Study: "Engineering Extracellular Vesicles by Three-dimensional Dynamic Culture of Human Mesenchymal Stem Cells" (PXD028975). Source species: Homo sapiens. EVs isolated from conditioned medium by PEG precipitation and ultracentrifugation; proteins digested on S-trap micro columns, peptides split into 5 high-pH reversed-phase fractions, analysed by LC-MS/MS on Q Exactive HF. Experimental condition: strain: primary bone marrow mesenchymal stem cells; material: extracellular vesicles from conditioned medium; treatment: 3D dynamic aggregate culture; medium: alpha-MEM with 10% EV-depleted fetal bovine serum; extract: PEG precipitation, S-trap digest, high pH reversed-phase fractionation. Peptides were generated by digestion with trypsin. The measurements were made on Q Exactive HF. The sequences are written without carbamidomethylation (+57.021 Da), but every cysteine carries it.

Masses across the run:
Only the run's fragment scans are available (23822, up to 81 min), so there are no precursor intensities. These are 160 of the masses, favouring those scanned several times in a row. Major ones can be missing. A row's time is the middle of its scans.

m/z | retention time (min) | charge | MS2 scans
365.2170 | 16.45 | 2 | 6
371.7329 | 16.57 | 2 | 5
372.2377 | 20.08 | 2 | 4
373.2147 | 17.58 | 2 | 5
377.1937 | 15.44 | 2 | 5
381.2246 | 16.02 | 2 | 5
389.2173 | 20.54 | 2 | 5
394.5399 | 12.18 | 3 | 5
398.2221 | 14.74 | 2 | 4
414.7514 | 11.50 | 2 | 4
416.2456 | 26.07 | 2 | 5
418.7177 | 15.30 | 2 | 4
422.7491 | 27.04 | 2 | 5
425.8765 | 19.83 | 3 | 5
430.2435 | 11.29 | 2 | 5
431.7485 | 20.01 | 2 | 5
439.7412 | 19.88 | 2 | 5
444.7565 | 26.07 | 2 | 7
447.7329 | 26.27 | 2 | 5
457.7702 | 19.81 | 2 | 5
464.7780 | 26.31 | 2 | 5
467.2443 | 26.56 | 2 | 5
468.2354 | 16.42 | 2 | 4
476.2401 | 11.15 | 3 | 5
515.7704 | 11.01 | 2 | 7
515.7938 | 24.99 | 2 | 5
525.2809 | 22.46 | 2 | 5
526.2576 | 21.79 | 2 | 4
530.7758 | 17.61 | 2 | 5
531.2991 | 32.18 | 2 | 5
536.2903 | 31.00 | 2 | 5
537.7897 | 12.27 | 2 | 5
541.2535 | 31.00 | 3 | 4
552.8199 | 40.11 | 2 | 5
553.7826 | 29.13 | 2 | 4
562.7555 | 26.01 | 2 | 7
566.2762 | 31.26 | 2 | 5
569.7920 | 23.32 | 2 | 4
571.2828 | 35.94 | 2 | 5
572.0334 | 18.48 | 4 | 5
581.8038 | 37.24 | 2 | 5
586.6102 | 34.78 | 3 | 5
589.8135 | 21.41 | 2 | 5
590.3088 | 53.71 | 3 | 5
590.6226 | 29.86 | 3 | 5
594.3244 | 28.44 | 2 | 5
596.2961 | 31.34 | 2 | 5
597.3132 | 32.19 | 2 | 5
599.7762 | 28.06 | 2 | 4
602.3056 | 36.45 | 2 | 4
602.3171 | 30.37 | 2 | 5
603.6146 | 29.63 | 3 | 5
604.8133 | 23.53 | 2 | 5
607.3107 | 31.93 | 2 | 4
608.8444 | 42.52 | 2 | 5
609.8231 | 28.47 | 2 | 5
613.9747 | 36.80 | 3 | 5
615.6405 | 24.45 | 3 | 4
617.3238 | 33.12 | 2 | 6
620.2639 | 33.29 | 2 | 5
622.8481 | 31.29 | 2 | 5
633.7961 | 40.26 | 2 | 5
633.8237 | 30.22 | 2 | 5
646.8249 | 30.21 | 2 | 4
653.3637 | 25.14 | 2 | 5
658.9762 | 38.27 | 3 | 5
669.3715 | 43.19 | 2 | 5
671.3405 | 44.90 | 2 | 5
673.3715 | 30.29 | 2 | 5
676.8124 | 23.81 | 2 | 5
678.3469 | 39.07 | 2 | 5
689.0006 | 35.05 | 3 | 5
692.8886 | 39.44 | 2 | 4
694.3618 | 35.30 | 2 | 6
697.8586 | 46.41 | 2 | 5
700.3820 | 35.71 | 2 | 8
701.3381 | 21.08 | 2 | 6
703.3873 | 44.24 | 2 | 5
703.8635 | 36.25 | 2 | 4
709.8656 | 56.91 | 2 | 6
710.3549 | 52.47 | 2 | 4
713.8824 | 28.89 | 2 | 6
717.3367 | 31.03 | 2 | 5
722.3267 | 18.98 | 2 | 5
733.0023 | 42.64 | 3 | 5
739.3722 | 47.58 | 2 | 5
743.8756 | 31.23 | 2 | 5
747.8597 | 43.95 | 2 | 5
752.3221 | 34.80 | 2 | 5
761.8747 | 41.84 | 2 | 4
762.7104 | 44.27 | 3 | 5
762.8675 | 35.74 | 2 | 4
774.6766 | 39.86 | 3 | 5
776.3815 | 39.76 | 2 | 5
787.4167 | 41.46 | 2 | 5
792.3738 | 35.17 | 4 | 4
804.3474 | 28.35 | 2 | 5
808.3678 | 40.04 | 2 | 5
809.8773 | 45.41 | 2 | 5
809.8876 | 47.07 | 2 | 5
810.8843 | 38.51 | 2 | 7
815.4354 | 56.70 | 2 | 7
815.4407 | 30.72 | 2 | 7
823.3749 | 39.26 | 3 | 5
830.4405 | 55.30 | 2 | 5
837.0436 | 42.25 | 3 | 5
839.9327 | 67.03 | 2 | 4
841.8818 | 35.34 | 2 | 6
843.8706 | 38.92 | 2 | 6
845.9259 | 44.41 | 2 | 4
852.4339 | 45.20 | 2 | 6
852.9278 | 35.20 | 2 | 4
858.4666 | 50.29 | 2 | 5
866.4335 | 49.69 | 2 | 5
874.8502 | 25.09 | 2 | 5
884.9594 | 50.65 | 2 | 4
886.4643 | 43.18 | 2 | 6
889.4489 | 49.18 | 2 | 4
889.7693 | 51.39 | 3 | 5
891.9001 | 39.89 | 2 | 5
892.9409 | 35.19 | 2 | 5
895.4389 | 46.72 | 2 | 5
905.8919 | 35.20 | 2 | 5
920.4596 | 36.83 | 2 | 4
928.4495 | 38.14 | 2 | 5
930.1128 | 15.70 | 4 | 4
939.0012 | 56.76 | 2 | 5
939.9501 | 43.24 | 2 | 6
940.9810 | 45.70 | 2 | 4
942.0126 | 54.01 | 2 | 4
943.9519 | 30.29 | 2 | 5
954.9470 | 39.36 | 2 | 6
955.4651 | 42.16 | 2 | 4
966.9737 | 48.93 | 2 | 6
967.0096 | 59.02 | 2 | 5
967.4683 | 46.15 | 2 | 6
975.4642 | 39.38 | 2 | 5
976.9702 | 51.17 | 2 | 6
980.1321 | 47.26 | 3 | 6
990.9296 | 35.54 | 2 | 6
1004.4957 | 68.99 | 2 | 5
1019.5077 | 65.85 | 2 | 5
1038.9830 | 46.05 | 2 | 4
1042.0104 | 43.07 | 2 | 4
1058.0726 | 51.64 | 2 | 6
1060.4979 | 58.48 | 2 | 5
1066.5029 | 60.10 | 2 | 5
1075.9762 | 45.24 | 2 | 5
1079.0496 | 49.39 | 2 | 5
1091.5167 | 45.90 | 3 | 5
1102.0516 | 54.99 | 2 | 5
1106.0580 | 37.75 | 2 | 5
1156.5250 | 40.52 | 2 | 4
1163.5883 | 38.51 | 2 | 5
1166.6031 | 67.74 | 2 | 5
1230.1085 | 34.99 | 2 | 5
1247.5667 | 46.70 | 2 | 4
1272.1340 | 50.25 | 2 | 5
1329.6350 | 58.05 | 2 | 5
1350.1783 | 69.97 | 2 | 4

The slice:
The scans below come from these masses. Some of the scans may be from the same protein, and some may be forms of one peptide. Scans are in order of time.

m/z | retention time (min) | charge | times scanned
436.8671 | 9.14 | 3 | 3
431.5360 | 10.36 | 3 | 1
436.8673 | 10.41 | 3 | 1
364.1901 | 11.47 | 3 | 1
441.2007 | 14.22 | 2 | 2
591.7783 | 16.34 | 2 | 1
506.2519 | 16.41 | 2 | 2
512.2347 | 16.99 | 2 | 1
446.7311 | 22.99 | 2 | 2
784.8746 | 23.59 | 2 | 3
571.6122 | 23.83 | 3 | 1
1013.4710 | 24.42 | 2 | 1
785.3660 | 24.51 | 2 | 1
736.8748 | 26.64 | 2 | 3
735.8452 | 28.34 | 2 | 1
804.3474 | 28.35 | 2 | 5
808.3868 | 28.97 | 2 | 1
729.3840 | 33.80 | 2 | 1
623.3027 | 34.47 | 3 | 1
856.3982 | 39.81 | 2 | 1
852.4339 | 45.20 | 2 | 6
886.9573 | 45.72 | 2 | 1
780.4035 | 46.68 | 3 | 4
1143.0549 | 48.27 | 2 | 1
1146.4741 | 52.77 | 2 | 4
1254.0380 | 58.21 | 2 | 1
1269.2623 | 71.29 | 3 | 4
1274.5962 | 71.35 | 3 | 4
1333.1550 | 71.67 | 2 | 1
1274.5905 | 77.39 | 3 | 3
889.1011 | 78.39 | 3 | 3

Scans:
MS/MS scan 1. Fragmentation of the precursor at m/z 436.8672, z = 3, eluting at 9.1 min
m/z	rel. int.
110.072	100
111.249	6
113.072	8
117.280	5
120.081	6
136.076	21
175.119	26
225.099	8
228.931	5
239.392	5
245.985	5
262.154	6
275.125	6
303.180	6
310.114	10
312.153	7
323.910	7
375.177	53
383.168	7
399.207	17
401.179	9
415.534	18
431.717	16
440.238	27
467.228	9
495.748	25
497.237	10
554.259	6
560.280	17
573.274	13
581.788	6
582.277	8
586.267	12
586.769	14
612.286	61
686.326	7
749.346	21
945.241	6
Call: M[Oxidation]GNGALHGDHQR (0.99)
Protein: Complement C1q tumor necrosis factor-related protein 3 (C1QTNF3, Q9BXJ4)
Identified fragments:
y1+: 175.12
y2+: 303.18
y3+: 440.24
y5+: 612.29
y6+: 749.35
y6++: 375.18
y7++: 431.72
y9++: 495.75
b5-CH4SO+: 383.17
prec-CH4SO+++: 415.53
internal HGD: 310.11
imm(H): 110.07

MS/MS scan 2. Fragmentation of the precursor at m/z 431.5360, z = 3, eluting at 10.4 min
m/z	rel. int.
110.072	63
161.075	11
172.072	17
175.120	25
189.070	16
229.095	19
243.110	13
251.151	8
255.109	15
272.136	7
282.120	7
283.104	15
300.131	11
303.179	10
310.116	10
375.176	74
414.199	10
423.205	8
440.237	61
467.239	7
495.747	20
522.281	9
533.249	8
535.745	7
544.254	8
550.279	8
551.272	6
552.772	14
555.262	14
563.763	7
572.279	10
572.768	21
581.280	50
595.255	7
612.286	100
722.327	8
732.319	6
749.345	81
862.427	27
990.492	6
Relative to scan 1, the neutral mass is about 15.99 Da lighter. The peaks in common include scan 1's y1+, y2+, y3+, y5+, y6+, y6++ and y9++.
Call: MGNGALHGDHQR (0.99)
Protein: Complement C1q tumor necrosis factor-related protein 3 (C1QTNF3, Q9BXJ4)
Identified fragments:
y1+: 175.12
y2+: 303.18
y3+: 440.24
y4+: 555.26
y5+: 612.29
y6+: 749.35
y6++: 375.18
y7+: 862.43
y8++: 467.24
y9+: 990.49
y9++: 495.75
y10++: 552.77
y11++: 581.28
b2+: 189.07
b6+: 544.25
y5-NH3+: 595.26
y6-NH3+: 732.32
y11-H2O++: 572.28
y11-NH3++: 572.77
a2+: 161.08
internal GN: 172.07
internal GNG: 229.10
internal NGA: 243.11
internal LH: 251.15
internal GNGA: 300.13
internal HGD: 310.12
imm(H): 110.07

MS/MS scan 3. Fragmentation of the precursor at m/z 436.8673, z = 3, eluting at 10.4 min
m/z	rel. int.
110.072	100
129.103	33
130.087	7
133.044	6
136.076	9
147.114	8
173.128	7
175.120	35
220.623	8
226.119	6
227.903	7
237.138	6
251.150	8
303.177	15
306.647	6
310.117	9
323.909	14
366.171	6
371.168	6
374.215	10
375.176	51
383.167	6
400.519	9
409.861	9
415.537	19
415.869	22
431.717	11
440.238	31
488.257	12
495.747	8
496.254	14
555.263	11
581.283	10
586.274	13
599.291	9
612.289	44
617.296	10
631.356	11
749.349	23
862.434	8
Same precursor as scan 1. Recurring here: scan 1's y1+, y2+, y3+, y5+, y6+, y6++, y7++ and y9++.
Call: M[Oxidation]GNGALHGDHQR (0.99)
Protein: Complement C1q tumor necrosis factor-related protein 3 (C1QTNF3, Q9BXJ4)
Identified fragments:
y1+: 175.12
y2+: 303.18
y3+: 440.24
y3++: 220.62
y4+: 555.26
y5+: 612.29
y5++: 306.65
y6+: 749.35
y6++: 375.18
y7+: 862.43
y7++: 431.72
y9++: 495.75
y11++: 581.28
y6-H2O++: 366.17
b5-CH4SO+: 383.17
b6-CH4SO+: 496.25
prec-CH4SO+++: 415.54
internal LH: 251.15
internal HGD: 310.12
imm(H): 110.07
prec-CH4SO+++ 13C: 415.87

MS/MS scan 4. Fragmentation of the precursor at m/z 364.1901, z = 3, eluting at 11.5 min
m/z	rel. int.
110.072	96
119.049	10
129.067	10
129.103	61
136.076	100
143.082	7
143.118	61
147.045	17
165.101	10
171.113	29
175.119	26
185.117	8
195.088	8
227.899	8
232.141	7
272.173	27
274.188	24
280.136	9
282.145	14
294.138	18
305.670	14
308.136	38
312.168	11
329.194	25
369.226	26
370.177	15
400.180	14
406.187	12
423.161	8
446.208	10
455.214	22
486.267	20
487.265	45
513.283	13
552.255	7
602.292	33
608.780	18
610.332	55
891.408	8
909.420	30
Call: KLEDEFPGR (0.90)
Protein: Selenoprotein W (SELENOW, P63302)
Identified fragments:
y1+: 175.12
y2+: 232.14
y3+: 329.19
y3++: 165.10
y3-NH3+: 312.17

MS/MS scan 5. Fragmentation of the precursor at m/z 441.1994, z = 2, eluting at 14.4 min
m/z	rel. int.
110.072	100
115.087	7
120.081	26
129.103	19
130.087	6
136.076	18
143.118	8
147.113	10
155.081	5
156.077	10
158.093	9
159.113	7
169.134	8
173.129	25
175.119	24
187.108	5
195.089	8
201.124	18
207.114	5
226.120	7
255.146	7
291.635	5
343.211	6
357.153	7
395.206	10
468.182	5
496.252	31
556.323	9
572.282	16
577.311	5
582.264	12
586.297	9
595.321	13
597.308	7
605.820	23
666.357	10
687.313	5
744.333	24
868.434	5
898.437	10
Call: HGDYSFR (0.95)
Protein: Complement C1q tumor necrosis factor-related protein 3 (C1QTNF3, Q9BXJ4)
Identified fragments:
y1+: 175.12
y4+: 572.28
y5+: 687.31
y6+: 744.33
b2+: 195.09
y1-NH3+: 158.09
imm(H): 110.07
imm(F): 120.08
imm(Y): 136.08

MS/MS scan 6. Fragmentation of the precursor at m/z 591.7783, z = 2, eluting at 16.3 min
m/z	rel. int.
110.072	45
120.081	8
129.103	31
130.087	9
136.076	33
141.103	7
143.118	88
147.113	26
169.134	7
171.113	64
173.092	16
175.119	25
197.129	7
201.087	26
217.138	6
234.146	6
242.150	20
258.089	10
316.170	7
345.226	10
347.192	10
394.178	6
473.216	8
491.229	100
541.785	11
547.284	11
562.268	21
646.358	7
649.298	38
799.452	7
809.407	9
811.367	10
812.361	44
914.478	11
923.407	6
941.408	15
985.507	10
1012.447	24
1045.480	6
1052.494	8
Call: AVAEYSAPCSK (0.99)
Protein: Alpha-2-macroglobulin (A2M, Q7SIH1, Bos taurus), a common contaminant
Identified fragments:
y1+: 147.11
y2+: 234.15
y3+: 394.18
y4+: 491.23
y5+: 562.27
y6+: 649.30
y7+: 812.36
y8+: 941.41
y9+: 1012.45
b2+: 171.11
b3+: 242.15
y1-H2O+: 129.10
y1-NH3+: 130.09
y4-H2O+: 473.22
a2+: 143.12
internal AE-CO: 173.09
internal AE: 201.09
internal PC: 258.09
imm(Y): 136.08

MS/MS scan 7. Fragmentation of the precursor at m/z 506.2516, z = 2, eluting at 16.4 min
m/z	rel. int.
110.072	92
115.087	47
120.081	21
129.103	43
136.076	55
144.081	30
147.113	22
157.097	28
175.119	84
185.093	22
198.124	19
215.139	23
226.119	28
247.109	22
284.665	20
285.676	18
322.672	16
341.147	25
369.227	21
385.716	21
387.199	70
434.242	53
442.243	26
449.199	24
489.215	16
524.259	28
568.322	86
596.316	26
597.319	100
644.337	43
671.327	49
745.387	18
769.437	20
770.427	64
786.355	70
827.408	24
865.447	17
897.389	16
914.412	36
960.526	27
Call: SPTEPMPPR (0.95)
Protein: Endosialin (CD248, Q9HCU0)
Identified fragments:
y1+: 175.12
y3+: 369.23
y5+: 597.32
y7+: 827.41
b2+: 185.09
a2+: 157.10

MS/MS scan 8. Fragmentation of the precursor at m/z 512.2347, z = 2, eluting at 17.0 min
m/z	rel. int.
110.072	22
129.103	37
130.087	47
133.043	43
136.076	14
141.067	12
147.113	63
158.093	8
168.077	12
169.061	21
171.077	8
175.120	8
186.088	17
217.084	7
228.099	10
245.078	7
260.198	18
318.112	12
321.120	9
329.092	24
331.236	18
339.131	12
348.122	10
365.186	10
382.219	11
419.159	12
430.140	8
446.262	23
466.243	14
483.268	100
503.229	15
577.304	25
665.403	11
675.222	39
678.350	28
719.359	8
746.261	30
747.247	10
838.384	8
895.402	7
Call: QGCTMDAIK (0.99)
Protein: Collagen alpha-2(I) chain (COL1A2, P08123)
Identified fragments:
y1+: 147.11
y2+: 260.20
y3+: 331.24
y4+: 446.26
y5+: 577.30
y6+: 678.35
y7+: 838.38
y8+: 895.40
b2+: 186.09
y1-H2O+: 129.10
y1-NH3+: 130.09
b2-H2O+: 168.08
b2-NH3+: 169.06
b3-NH3+: 329.09
b4-NH3+: 430.14
b6-H2O+: 675.22
b7-H2O+: 746.26
b7-NH3+: 747.25
a2+: 158.09
prec-H2O++: 503.23
internal MDA: 318.11
internal TMD: 348.12
internal TMDA: 419.16
imm(C(cam)): 133.04

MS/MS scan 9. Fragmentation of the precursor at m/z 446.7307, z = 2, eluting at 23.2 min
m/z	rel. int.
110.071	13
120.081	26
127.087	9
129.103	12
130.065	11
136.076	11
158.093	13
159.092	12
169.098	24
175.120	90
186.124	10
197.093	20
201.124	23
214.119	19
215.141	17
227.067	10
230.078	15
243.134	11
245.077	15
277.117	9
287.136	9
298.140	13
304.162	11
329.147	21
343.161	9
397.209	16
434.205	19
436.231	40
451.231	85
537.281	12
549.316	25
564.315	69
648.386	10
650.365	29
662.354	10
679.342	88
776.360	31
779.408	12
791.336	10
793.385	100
Call: EDVIFNR (0.95)
Protein: Sulfotransferase 1E1 (SULT1E1, P49888)
Identified fragments:
y1+: 175.12
y3+: 436.23
y4+: 549.32
y5+: 648.39
b2+: 245.08
y1-NH3+: 158.09
b2-H2O+: 227.07
imm(F): 120.08

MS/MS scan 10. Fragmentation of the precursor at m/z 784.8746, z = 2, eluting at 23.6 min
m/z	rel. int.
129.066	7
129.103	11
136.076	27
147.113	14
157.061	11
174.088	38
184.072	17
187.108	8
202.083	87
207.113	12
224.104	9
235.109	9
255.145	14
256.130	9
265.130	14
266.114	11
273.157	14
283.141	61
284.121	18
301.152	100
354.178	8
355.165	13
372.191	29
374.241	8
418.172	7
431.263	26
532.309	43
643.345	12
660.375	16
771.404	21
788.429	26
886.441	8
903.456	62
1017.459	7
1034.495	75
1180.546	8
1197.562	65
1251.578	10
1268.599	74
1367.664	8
Call: NSVAYMDQQTGNLK (0.99)
Protein: Collagen alpha-1(I) chain (COL1A1, P02452)
Identified fragments:
y1+: 147.11
y3+: 374.24
y4+: 431.26
y5+: 532.31
y6+: 660.38
y7+: 788.43
y8+: 903.46
y9+: 1034.50
y10+: 1197.56
y11+: 1268.60
y12+: 1367.66
b2+: 202.08
b3+: 301.15
b4+: 372.19
y1-H2O+: 129.10
y6-NH3+: 643.35
y7-NH3+: 771.40
y11-NH3+: 1251.58
b2-H2O+: 184.07
b3-H2O+: 283.14
b4-H2O+: 354.18
b4-NH3+: 355.17
a2+: 174.09
a3+: 273.16
internal SV: 187.11
internal AY-CO: 207.11
internal AY: 235.11
imm(Y): 136.08

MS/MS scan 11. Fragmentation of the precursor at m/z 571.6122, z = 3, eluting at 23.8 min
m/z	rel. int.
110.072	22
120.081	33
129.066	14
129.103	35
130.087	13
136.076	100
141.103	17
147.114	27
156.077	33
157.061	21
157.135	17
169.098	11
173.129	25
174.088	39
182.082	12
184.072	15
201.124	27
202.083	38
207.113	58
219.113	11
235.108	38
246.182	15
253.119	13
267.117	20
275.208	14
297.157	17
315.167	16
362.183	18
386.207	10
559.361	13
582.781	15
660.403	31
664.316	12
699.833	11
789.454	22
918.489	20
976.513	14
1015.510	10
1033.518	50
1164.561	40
Call: NSIAYMDEETGNLKK (0.99)
Protein: Collagen alpha-2(I) chain (COL1A2, P08123)
Identified fragments:
y1+: 147.11
y2+: 275.21
y5+: 559.36
y6+: 660.40
y7+: 789.45
y8+: 918.49
y9+: 1033.52
y10+: 1164.56
y10++: 582.78
y11++: 664.32
y12++: 699.83
b2+: 202.08
b3+: 315.17
b4+: 386.21
y1-H2O+: 129.10
y1-NH3+: 130.09
y9-H2O+: 1015.51
b2-H2O+: 184.07
b3-H2O+: 297.16
a2+: 174.09
internal SI-CO: 173.13
internal SI: 201.12
internal AY-CO: 207.11
internal AY: 235.11
imm(Y): 136.08

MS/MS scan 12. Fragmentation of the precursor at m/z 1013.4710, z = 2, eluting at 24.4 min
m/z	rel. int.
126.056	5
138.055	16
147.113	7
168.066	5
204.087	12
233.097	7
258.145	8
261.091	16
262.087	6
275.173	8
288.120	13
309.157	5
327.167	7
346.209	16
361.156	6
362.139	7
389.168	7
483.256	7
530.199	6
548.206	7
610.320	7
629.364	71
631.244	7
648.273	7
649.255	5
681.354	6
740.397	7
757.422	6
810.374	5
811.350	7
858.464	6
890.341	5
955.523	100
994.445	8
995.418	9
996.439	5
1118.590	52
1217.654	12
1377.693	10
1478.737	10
Call: METGETCVYPTQPSVAQK (0.99)
Protein: Collagen alpha-1(I) chain (COL1A1, P02452)
Identified fragments:
y1+: 147.11
y2+: 275.17
y3+: 346.21
y6+: 629.36
y7+: 757.42
y8+: 858.46
y9+: 955.52
y10+: 1118.59
y11+: 1217.65
y12+: 1377.69
y13+: 1478.74
b2+: 261.09
b3+: 362.14
b5+: 548.21
b6+: 649.26
y2-NH3+: 258.15
y7-NH3+: 740.40
b5-H2O+: 530.20
b6-H2O+: 631.24
b8-H2O+: 890.34
a2+: 233.10
internal TC: 262.09
internal ETG: 288.12
internal PTQ-H2O: 309.16
internal PTQ: 327.17
internal TCV: 361.16
internal TGET: 389.17
internal PSVAQ: 483.26
internal PTQPSV: 610.32

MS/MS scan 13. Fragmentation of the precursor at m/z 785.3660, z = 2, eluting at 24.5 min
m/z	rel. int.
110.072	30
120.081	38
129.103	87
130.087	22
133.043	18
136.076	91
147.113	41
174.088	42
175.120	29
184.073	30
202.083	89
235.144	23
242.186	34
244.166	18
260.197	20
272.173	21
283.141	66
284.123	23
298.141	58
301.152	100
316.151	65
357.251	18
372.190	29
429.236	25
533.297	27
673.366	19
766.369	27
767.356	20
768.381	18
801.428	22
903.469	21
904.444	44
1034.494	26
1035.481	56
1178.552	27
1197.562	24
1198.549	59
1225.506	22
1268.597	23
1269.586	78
Relative to scan 10, the neutral mass is about 0.98 Da heavier. Recurring here: that scan's b2+, b3+, b4+ and y1+. Moved by the same mass: scan 10's y5+ to 533.30, y8+ to 904.44, y9+ to 1035.48, y10+ to 1198.55, y11+ to 1269.59.
Call: NSVAYMDQQTGN[Deamidated]LK (0.95)
Protein: Collagen alpha-1(I) chain (COL1A1, P02452)
Identified fragments:
y1+: 147.11
y2+: 260.20
y5+: 533.30
y8+: 904.44
y9+: 1035.48
y10+: 1198.55
y11+: 1269.59
b2+: 202.08
b3+: 301.15
b4+: 372.19
y1-H2O+: 129.10
y1-NH3+: 130.09
y2-H2O+: 242.19
b2-H2O+: 184.07
b3-H2O+: 283.14
b3-NH3+: 284.12
a2+: 174.09
imm(Y): 136.08

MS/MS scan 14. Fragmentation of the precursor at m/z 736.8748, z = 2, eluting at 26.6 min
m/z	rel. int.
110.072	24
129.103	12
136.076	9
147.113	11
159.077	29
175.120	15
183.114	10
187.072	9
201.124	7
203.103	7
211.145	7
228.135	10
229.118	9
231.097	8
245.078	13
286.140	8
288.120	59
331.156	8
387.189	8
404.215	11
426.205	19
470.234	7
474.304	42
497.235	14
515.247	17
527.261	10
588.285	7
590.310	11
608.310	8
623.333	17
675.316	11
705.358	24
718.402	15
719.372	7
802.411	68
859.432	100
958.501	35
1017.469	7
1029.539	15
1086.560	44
Call: TGEVGAVGPPGFAGEK (0.99)
Protein: Collagen alpha-2(I) chain (COL1A2, P08123)
Identified fragments:
y1+: 147.11
y4+: 404.22
y6+: 608.31
y7+: 705.36
y8+: 802.41
y9+: 859.43
y10+: 958.50
y11+: 1029.54
y12+: 1086.56
b2+: 159.08
b3+: 288.12
b4+: 387.19
b6+: 515.25
y1-H2O+: 129.10
b6-H2O+: 497.24
internal GE: 187.07
internal EV-CO: 201.12
internal VGA: 228.14
internal EV: 229.12
internal GEV: 286.14
internal PPGFAG: 527.26

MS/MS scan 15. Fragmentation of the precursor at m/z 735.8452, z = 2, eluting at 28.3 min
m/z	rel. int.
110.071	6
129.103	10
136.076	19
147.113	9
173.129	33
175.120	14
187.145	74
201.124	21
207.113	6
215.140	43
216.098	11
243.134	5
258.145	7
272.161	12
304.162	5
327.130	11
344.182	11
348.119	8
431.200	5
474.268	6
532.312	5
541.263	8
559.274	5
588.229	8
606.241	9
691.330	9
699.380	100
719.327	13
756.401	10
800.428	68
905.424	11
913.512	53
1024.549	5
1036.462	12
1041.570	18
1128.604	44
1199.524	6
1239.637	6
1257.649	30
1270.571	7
Call: SIAYMDEETGNLK (0.95)
Protein: Collagen alpha-2(I) chain (COL1A2, P08123)
Identified fragments:
y1+: 147.11
y5+: 532.31
y8+: 905.42
y9+: 1036.46
y10+: 1199.52
y11+: 1270.57
b2+: 201.12
b3+: 272.16
y1-H2O+: 129.10
a2+: 173.13
imm(Y): 136.08

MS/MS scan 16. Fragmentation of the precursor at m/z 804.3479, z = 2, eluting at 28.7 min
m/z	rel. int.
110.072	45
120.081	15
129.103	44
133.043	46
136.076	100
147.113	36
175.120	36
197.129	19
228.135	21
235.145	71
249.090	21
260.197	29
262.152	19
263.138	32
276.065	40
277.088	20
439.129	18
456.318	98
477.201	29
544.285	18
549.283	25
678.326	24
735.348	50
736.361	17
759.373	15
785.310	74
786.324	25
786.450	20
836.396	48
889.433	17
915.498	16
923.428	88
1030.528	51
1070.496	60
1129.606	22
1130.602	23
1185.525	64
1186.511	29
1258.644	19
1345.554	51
Call: VYCDFSTGETCIR (0.99)
Protein: Collagen alpha-2(I) chain (COL1A2, P08123)
Identified fragments:
y1+: 175.12
y4+: 549.28
y5+: 678.33
y6+: 735.35
y7+: 836.40
y8+: 923.43
y9+: 1070.50
y10+: 1185.53
y11+: 1345.55
b2+: 263.14
a2+: 235.15
internal CD: 276.07
internal YCD: 439.13
imm(F): 120.08
imm(C(cam)): 133.04
imm(Y): 136.08

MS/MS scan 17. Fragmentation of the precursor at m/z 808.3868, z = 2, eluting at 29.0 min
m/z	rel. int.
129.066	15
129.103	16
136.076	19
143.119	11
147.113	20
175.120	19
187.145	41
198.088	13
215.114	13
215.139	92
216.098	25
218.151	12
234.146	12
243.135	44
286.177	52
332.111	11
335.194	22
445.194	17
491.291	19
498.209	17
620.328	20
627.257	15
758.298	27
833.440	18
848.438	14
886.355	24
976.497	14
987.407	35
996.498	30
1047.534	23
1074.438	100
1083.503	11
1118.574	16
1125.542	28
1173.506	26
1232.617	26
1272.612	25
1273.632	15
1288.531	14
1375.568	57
Call: AGSQFEYNVEGVTSK (0.99)
Protein: Collagen alpha-2(I) chain (COL1A2, P08123)
Identified fragments:
y1+: 147.11
y2+: 234.15
y3+: 335.19
y6+: 620.33
y8+: 833.44
y9+: 996.50
y10+: 1125.54
y11+: 1272.61
b2+: 129.07
b3+: 216.10
y1-H2O+: 129.10
b3-H2O+: 198.09
imm(Y): 136.08

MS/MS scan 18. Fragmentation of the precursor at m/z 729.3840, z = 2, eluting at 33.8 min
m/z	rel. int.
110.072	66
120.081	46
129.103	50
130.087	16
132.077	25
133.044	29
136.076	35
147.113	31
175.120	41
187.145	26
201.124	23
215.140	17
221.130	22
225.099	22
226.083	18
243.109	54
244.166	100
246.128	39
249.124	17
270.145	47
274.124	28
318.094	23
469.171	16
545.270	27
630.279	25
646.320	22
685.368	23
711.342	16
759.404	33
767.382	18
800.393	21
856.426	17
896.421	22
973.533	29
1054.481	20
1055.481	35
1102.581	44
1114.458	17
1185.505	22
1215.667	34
Call: NQIETLLTPEGSR (0.99)
Protein: Collagen alpha-2(I) chain (COL1A2, P08123)
Identified fragments:
y1+: 175.12
y5+: 545.27
y6+: 646.32
y7+: 759.40
y9+: 973.53
y10+: 1102.58
y11+: 1215.67
b2+: 243.11
b2-H2O+: 225.10
b2-NH3+: 226.08

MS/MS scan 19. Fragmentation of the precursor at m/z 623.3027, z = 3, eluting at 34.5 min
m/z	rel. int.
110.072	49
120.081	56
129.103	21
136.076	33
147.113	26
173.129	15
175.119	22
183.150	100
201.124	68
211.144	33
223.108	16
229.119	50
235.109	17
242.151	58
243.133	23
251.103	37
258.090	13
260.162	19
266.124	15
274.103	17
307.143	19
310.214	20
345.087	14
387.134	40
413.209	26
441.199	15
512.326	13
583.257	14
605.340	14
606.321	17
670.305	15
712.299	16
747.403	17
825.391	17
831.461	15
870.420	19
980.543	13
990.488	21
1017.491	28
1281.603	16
Call: IDINMSGFNETDDLKR (0.90)
Protein: Plastin-3 (PLS3, P13797)
Identified fragments:
y1+: 175.12
y6+: 747.40
y8+: 990.49
y11+: 1281.60
b2+: 229.12
a2+: 201.12
imm(F): 120.08

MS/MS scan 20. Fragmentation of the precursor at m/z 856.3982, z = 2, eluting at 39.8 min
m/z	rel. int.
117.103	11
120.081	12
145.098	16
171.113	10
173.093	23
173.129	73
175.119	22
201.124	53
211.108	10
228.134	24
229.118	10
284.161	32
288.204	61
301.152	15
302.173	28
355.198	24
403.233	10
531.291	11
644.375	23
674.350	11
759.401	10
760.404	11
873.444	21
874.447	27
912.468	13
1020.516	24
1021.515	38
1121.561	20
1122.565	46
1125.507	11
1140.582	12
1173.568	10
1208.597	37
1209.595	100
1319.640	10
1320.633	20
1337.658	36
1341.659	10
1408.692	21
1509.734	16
Call: IDINMSGFNETDDLK (0.60); or another sequence or form (0.40)
Protein: Plastin-3 (PLS3, P13797), if the peptide is right
Identified fragments:
y10+: 1125.51
b2+: 229.12
b2-H2O+: 211.11
a2+: 201.12
imm(F): 120.08

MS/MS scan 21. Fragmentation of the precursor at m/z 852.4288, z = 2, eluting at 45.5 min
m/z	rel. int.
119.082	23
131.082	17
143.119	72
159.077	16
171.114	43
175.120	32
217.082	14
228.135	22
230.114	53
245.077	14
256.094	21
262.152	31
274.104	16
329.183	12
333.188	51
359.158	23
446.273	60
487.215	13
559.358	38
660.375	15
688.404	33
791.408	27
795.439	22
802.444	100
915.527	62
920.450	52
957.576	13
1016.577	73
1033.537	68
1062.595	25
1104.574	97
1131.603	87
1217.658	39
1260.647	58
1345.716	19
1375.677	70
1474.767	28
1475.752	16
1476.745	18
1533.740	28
Call: TQEQLALEMAELTAR (0.90)
Protein: Moesin (MSN, P26038)
Identified fragments:
y1+: 175.12
y6+: 660.38
y7+: 791.41
y8+: 920.45
y9+: 1033.54
y10+: 1104.57
y11+: 1217.66
y12+: 1345.72
y13+: 1474.77
b2+: 230.11
b3+: 359.16
b4+: 487.22

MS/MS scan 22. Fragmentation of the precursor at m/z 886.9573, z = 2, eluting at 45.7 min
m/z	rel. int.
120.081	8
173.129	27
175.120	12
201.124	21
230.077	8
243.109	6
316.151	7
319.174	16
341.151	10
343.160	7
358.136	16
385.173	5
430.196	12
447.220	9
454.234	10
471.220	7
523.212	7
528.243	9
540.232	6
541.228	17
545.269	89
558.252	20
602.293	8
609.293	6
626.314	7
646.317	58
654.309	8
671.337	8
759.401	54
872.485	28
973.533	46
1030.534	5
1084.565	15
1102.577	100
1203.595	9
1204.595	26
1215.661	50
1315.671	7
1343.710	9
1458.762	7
Compared with scan 18, the neutral mass is about 315.15 Da heavier. Shared peaks include that scan's y1+, y5+, y6+, y7+, y9+, y10+ and y11+. Moved by the same mass: that scan's b2+ to 558.25 (b5+ here).
Call: SLN[Deamidated]NQIETLLTPEGSR (0.90); or SLNN[Deamidated]QIETLLTPEGSR (0.05)
The doubt is over which residue is modified.
Protein: Collagen alpha-2(I) chain (COL1A2, P08123)
Identified fragments (best match):
y1+: 175.12
y3+: 319.17
y5+: 545.27
y6+: 646.32
y7+: 759.40
y8+: 872.49
y9+: 973.53
y10+: 1102.58
y11+: 1215.66
y12+: 1343.71
b2+: 201.12
b3+: 316.15
b4+: 430.20
b5+: 558.25
b6+: 671.34
y5-NH3+: 528.24
y10-H2O+: 1084.57
b5-NH3+: 541.23
b6-NH3+: 654.31
a2+: 173.13
internal N[Deamidated]N: 230.08
internal NQ: 243.11
internal LN[Deamidated]N: 343.16
internal N[Deamidated]NQ: 358.14
internal TPEG: 385.17
internal LN[Deamidated]NQ: 471.22

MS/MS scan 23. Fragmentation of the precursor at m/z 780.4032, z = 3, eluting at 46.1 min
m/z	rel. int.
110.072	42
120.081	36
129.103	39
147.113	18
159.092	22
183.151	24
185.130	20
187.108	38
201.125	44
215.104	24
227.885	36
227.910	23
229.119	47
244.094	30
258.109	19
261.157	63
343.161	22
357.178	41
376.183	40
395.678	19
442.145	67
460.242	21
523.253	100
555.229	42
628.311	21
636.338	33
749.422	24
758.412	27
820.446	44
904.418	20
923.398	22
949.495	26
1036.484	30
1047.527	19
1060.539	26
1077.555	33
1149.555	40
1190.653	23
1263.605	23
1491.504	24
Call: IDQLEGDHQLIQEALIFDNK (0.99)
Protein: Alpha-actinin-1 (ACTN1, P12814)
Identified fragments:
y1+: 147.11
y2+: 261.16
y3+: 376.18
y4+: 523.25
y5+: 636.34
y6+: 749.42
y8+: 949.50
y9+: 1077.56
y10+: 1190.65
b2+: 229.12
b3+: 357.18
b9+: 1036.48
b10+: 1149.56
y1-H2O+: 129.10
y9-NH3+: 1060.54
y18-NH3++: 1047.53
a2+: 201.13
internal AL: 185.13
internal DQ: 244.09
internal QE: 258.11
imm(H): 110.07
imm(F): 120.08

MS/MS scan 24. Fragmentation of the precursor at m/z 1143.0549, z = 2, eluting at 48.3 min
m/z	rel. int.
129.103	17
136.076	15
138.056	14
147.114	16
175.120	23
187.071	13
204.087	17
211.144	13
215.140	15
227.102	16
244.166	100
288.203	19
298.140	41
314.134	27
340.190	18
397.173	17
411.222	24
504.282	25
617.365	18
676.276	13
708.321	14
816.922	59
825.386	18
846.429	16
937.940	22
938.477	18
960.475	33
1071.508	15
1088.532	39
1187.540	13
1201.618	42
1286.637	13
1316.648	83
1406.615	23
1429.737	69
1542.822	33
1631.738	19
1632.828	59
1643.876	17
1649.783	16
Call: IPEAPAGPPSDFGLFLSDDDPK (0.90)
Protein: Talin-1 (TLN1, Q9Y490)
Identified fragments:
y1+: 147.11
y2+: 244.17
y6+: 676.28
y15+: 1649.78
y15++: 825.39
y18++: 937.94
b2+: 211.14
b3+: 340.19
b4+: 411.22
y1-H2O+: 129.10
y10-H2O+: 1088.53
y15-H2O+: 1631.74
internal PEA: 298.14
internal PPSD: 397.17
Probably mixed in: EISPDTTLLDLQNNDISELR/2 at m/z 1143.58, with y1+ 175.12, y2+ 288.20, y4+ 504.28, y5+ 617.37, y7+ 846.43, y8+ 960.48, y10+ 1201.62, y11+ 1316.65, y12+ 1429.74, y13+ 1542.82

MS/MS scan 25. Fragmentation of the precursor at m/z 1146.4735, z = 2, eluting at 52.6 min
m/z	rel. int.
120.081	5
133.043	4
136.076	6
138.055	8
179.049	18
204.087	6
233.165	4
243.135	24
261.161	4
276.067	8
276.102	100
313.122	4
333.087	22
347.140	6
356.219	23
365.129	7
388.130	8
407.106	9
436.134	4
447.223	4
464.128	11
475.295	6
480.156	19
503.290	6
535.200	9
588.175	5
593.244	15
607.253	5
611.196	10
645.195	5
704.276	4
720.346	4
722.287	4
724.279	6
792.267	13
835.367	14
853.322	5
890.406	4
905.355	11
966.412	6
Call: VYDYYETDEFAVAEYSAPC (0.60); or another sequence or form (0.40)
Protein: Alpha-2-macroglobulin (A2M, Q7SIH1, Bos taurus), a common contaminant, if the peptide is right
Identified fragments:
y1+: 179.05
y2+: 276.10
y3+: 347.14
internal EFAV: 447.22
imm(F): 120.08
imm(C(cam)): 133.04
imm(Y): 136.08

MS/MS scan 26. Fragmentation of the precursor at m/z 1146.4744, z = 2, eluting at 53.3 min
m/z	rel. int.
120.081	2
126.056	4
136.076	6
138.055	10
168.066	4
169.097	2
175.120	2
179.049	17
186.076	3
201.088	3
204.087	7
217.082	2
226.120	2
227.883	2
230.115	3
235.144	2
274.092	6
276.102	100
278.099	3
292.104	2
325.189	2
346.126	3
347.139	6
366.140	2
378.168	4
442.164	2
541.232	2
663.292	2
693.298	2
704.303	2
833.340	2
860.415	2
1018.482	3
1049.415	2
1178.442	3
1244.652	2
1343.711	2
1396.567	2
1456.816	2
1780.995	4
Call: VYDYYETDEFAVAEYSAPC (0.99)
Protein: Alpha-2-macroglobulin (A2M, Q7SIH1, Bos taurus), a common contaminant
Identified fragments:
y1+: 179.05
y2+: 276.10
y3+: 347.14
b3+: 378.17
b4+: 541.23
b5+: 704.30
b6+: 833.34
b8+: 1049.42
b11+: 1396.57
a2+: 235.14
internal AP: 169.10
internal AE: 201.09
internal TD: 217.08
internal ETD: 346.13
internal YDY: 442.16
imm(F): 120.08
imm(Y): 136.08

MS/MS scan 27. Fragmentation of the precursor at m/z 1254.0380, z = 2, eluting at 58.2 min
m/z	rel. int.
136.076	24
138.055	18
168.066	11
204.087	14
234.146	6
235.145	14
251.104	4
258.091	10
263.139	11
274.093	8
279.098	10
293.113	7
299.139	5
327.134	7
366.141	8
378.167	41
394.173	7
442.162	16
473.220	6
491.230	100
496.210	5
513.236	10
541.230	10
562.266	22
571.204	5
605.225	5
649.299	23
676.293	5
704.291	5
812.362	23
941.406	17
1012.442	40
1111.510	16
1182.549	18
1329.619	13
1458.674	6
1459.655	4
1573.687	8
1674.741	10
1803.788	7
Against scan 26, this peptide measures about 215.13 Da heavier. The peaks in common include that scan's b3+, b4+ and b5+. Moved by the same mass: that scan's y1+ to 394.17 (y3+ here), y2+ to 491.23 (y4+ here), y3+ to 562.27 (y5+ here).
Call: VYDYYETDEFAVAEYSAPCSK (0.99)
Protein: Alpha-2-macroglobulin (A2M, Q7SIH1, Bos taurus), a common contaminant
Identified fragments:
y2+: 234.15
y3+: 394.17
y4+: 491.23
y5+: 562.27
y6+: 649.30
y7+: 812.36
y8+: 941.41
y9+: 1012.44
y10+: 1111.51
y11+: 1182.55
y12+: 1329.62
y14+: 1573.69
y15+: 1674.74
y16+: 1803.79
b2+: 263.14
b3+: 378.17
b4+: 541.23
b5+: 704.29
y4-H2O+: 473.22
a2+: 235.15
a4+: 513.24
internal YS: 251.10
internal PC: 258.09
internal YD: 279.10
internal YE: 293.11
internal YY-CO: 299.14
internal YY: 327.13
internal YDY: 442.16
internal DYYE: 571.20
internal YDYY: 605.23
imm(Y): 136.08

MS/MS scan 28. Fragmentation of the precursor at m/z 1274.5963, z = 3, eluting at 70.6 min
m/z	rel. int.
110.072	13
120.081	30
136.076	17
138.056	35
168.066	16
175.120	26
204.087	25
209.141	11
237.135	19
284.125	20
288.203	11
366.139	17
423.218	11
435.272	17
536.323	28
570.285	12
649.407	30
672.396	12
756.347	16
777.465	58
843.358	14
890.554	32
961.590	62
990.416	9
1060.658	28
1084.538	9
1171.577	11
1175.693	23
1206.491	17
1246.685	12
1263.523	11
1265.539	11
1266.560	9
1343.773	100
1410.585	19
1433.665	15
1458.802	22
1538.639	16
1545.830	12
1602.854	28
Call: HVWFGESM[Oxidation]TDGFQFEYGGQGSDPADVAIQLTFLR (0.99)
Protein: Collagen alpha-1(I) chain (COL1A1, P02452)
Identified fragments:
y1+: 175.12
y2+: 288.20
y3+: 435.27
y4+: 536.32
y5+: 649.41
y6+: 777.47
y7+: 890.55
y8+: 961.59
y9+: 1060.66
y10+: 1175.69
y12+: 1343.77
y12++: 672.40
y13+: 1458.80
y14+: 1545.83
y15+: 1602.85
b2+: 237.14
b3+: 423.22
b4+: 570.29
b6+: 756.35
b8+: 990.42
b10+: 1206.49
b11+: 1263.52
b12+: 1410.59
b13+: 1538.64
b14++: 843.36
a2+: 209.14
internal DPA: 284.13
imm(H): 110.07
imm(F): 120.08
imm(Y): 136.08

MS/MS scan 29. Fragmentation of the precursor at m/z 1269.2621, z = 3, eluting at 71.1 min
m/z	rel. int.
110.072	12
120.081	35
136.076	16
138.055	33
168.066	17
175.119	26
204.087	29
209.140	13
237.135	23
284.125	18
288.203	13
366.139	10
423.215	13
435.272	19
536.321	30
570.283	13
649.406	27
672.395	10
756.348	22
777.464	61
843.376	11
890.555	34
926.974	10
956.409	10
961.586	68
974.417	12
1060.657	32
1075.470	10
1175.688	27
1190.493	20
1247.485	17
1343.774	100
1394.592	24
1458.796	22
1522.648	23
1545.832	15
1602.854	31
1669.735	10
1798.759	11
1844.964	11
Against scan 28, the neutral mass is about 16.00 Da lighter. The peaks in common include scan 28's y8+, y9+, y10+, y12+, y12++, y13+, y14+ and y15+. Shifted by that mass: that scan's b8+ to 974.42, b10+ to 1190.49, b12+ to 1394.59, b13+ to 1522.65.
Call: HVWFGESMTDGFQFEYGGQGSDPADVAIQLTFLR (0.99)
Protein: Collagen alpha-1(I) chain (COL1A1, P02452)
Identified fragments:
y1+: 175.12
y2+: 288.20
y3+: 435.27
y4+: 536.32
y5+: 649.41
y6+: 777.46
y7+: 890.56
y8+: 961.59
y9+: 1060.66
y10+: 1175.69
y12+: 1343.77
y12++: 672.40
y13+: 1458.80
y14+: 1545.83
y15+: 1602.85
y18+: 1844.96
b2+: 237.14
b3+: 423.22
b4+: 570.28
b6+: 756.35
b7+: 843.38
b8+: 974.42
b9+: 1075.47
b10+: 1190.49
b12+: 1394.59
b13+: 1522.65
b14+: 1669.74
b15+: 1798.76
b8-H2O+: 956.41
a2+: 209.14
internal DPA: 284.13
imm(H): 110.07
imm(F): 120.08
imm(Y): 136.08

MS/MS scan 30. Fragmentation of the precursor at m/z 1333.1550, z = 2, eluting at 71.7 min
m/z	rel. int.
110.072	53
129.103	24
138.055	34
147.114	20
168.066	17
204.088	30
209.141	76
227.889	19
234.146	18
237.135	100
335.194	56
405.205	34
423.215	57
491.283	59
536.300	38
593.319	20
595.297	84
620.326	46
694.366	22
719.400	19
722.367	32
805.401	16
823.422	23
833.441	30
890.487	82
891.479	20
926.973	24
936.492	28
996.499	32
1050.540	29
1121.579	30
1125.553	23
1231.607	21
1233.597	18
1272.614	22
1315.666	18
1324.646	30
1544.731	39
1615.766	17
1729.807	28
Against scan 17, the neutral mass is about 1049.54 Da heavier. The peaks in common include scan 17's y1+, y2+, y3+, y6+, y8+, y9+, y10+ and y11+.
Call: HVWLGETINAGSQFEYNVEGVTSK (0.99)
Protein: Collagen alpha-2(I) chain (COL1A2, P08123)
Identified fragments:
y1+: 147.11
y2+: 234.15
y3+: 335.19
y5+: 491.28
y6+: 620.33
y7+: 719.40
y8+: 833.44
y9+: 996.50
y10+: 1125.55
y11+: 1272.61
y14+: 1544.73
y15+: 1615.77
y16+: 1729.81
b2+: 237.14
b3+: 423.22
b4+: 536.30
b5+: 593.32
b6+: 722.37
b7+: 823.42
b8+: 936.49
b9+: 1050.54
b10+: 1121.58
y1-H2O+: 129.10
b3-H2O+: 405.21
b7-H2O+: 805.40
a2+: 209.14
a6+: 694.37
prec-NH3++: 1324.65
imm(H): 110.07

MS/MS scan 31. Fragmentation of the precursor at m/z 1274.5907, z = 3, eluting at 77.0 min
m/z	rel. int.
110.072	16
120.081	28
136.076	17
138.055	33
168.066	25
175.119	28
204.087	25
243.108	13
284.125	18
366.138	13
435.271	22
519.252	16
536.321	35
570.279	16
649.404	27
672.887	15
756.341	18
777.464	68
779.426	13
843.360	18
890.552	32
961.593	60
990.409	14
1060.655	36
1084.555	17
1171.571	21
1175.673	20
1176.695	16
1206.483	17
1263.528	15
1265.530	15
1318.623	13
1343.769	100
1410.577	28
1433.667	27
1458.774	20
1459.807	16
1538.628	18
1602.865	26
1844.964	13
Same precursor as scan 28, but 6 min later. Shared peaks include scan 28's y6+, y7+, y8+, y9+, y10+, y12+, y13+ and y15+.
Call: HVWFGESM[Oxidation]TDGFQFEYGGQGSDPADVAIQLTFLR (0.99)
Protein: Collagen alpha-1(I) chain (COL1A1, P02452)
Identified fragments:
y1+: 175.12
y3+: 435.27
y4+: 536.32
y5+: 649.40
y6+: 777.46
y7+: 890.55
y8+: 961.59
y9+: 1060.66
y10+: 1175.67
y12+: 1343.77
y13+: 1458.77
y15+: 1602.87
y18+: 1844.96
b4+: 570.28
b6+: 756.34
b8+: 990.41
b10+: 1206.48
b11+: 1263.53
b12+: 1410.58
b13+: 1538.63
b14++: 843.36
internal GGQ: 243.11
internal DPA: 284.13
imm(H): 110.07
imm(F): 120.08
imm(Y): 136.08

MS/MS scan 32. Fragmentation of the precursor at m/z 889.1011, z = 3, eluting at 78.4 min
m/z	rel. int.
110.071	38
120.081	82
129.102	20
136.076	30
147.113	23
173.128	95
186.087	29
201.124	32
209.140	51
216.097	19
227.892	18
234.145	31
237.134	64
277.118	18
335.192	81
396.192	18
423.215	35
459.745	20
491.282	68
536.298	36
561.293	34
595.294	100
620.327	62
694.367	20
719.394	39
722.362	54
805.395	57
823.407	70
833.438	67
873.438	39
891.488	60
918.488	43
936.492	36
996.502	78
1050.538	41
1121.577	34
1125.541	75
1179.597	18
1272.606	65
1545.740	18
The same neutral mass as scan 30, at another charge, but 7 min later. Recurring here: that scan's y3+, y5+, y6+, y7+, y8+, y9+, y10+ and y11+.
Call: HVWLGETINAGSQFEYNVEGVTSK (0.99)
Protein: Collagen alpha-2(I) chain (COL1A2, P08123)
Identified fragments:
y1+: 147.11
y2+: 234.15
y3+: 335.19
y5+: 491.28
y6+: 620.33
y7+: 719.39
y8+: 833.44
y9+: 996.50
y10+: 1125.54
y11+: 1272.61
b2+: 237.13
b3+: 423.22
b4+: 536.30
b6+: 722.36
b7+: 823.41
b8+: 936.49
b9+: 1050.54
b10+: 1121.58
b10++: 561.29
y1-H2O+: 129.10
b7-H2O+: 805.40
b8-H2O+: 918.49
b8-H2O++: 459.75
a2+: 209.14
a6+: 694.37
internal VT-CO: 173.13
internal NA: 186.09
internal VT: 201.12
internal SQ: 216.10
internal FE: 277.12
imm(H): 110.07
imm(F): 120.08
imm(Y): 136.08

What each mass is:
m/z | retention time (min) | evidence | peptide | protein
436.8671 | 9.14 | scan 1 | M[Oxidation]GNGALHGDHQR | C1QTNF3
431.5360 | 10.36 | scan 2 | MGNGALHGDHQR | C1QTNF3
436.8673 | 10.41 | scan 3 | M[Oxidation]GNGALHGDHQR | C1QTNF3
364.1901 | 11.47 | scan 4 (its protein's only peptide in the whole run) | KLEDEFPGR | SELENOW (rests on one peptide)
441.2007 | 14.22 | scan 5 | HGDYSFR | C1QTNF3
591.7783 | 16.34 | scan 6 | AVAEYSAPCSK | A2M of Bos taurus, a contaminant
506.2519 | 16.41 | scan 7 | SPTEPMPPR | CD248
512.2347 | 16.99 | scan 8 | QGCTMDAIK | COL1A2
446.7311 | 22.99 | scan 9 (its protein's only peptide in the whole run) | EDVIFNR | SULT1E1 (rests on one peptide)
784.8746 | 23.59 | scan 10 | NSVAYMDQQTGNLK | COL1A1
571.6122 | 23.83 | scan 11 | NSIAYMDEETGNLKK | COL1A2
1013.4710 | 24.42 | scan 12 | METGETCVYPTQPSVAQK | COL1A1
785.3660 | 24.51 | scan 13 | NSVAYMDQQTGN[Deamidated]LK | COL1A1
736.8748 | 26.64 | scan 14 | TGEVGAVGPPGFAGEK | COL1A2
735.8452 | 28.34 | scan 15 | SIAYMDEETGNLK | COL1A2
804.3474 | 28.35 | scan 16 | VYCDFSTGETCIR | COL1A2
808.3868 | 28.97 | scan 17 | AGSQFEYNVEGVTSK | COL1A2
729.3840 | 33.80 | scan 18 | NQIETLLTPEGSR | COL1A2
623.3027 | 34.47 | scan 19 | IDINMSGFNETDDLKR | PLS3
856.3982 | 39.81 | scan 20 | IDINMSGFNETDDLK (uncertain) | PLS3, if the peptide is right
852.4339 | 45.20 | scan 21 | TQEQLALEMAELTAR | MSN
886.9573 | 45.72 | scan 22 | SLN[Deamidated]NQIETLLTPEGSR (site uncertain) | COL1A2
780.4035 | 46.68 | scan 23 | IDQLEGDHQLIQEALIFDNK | ACTN1
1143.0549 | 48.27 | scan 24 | IPEAPAGPPSDFGLFLSDDDPK | TLN1
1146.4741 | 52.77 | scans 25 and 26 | VYDYYETDEFAVAEYSAPC | A2M of Bos taurus, a contaminant
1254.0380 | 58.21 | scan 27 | VYDYYETDEFAVAEYSAPCSK | A2M of Bos taurus, a contaminant
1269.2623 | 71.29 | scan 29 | HVWFGESMTDGFQFEYGGQGSDPADVAIQLTFLR | COL1A1
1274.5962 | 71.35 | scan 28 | HVWFGESM[Oxidation]TDGFQFEYGGQGSDPADVAIQLTFLR | COL1A1
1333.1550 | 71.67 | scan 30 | HVWLGETINAGSQFEYNVEGVTSK | COL1A2
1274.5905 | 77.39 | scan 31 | HVWFGESM[Oxidation]TDGFQFEYGGQGSDPADVAIQLTFLR | COL1A1
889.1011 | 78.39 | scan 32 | HVWLGETINAGSQFEYNVEGVTSK | COL1A2

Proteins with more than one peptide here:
- Scans 1, 2, 3 and 5: 2 peptides of Complement C1q tumor necrosis factor-related protein 3 (C1QTNF3, Q9BXJ4). These scans cover residues 44-50 and 222-233 of its 246 residues.
- Scans 6, 26 and 27: 3 peptides of Alpha-2-macroglobulin (A2M, Q7SIH1, Bos taurus), a common contaminant. These scans cover residues 1485-1505 of its 1510 residues. Scan 25 may belong here too.
- Scans 8, 11, 14, 15, 16, 17, 18, 22, 30 and 32: 9 peptides of Collagen alpha-2(I) chain (COL1A2, P08123). These scans cover residues 831-846, 1141-1156, 1184-1205, 1225-1248 and 1274-1288 of its 1366 residues.
- Scans 10, 12, 13, 28, 29 and 31: 3 peptides of Collagen alpha-1(I) chain (COL1A1, P02452). These scans cover residues 1293-1310, 1323-1356 and 1372-1385 of its 1464 residues.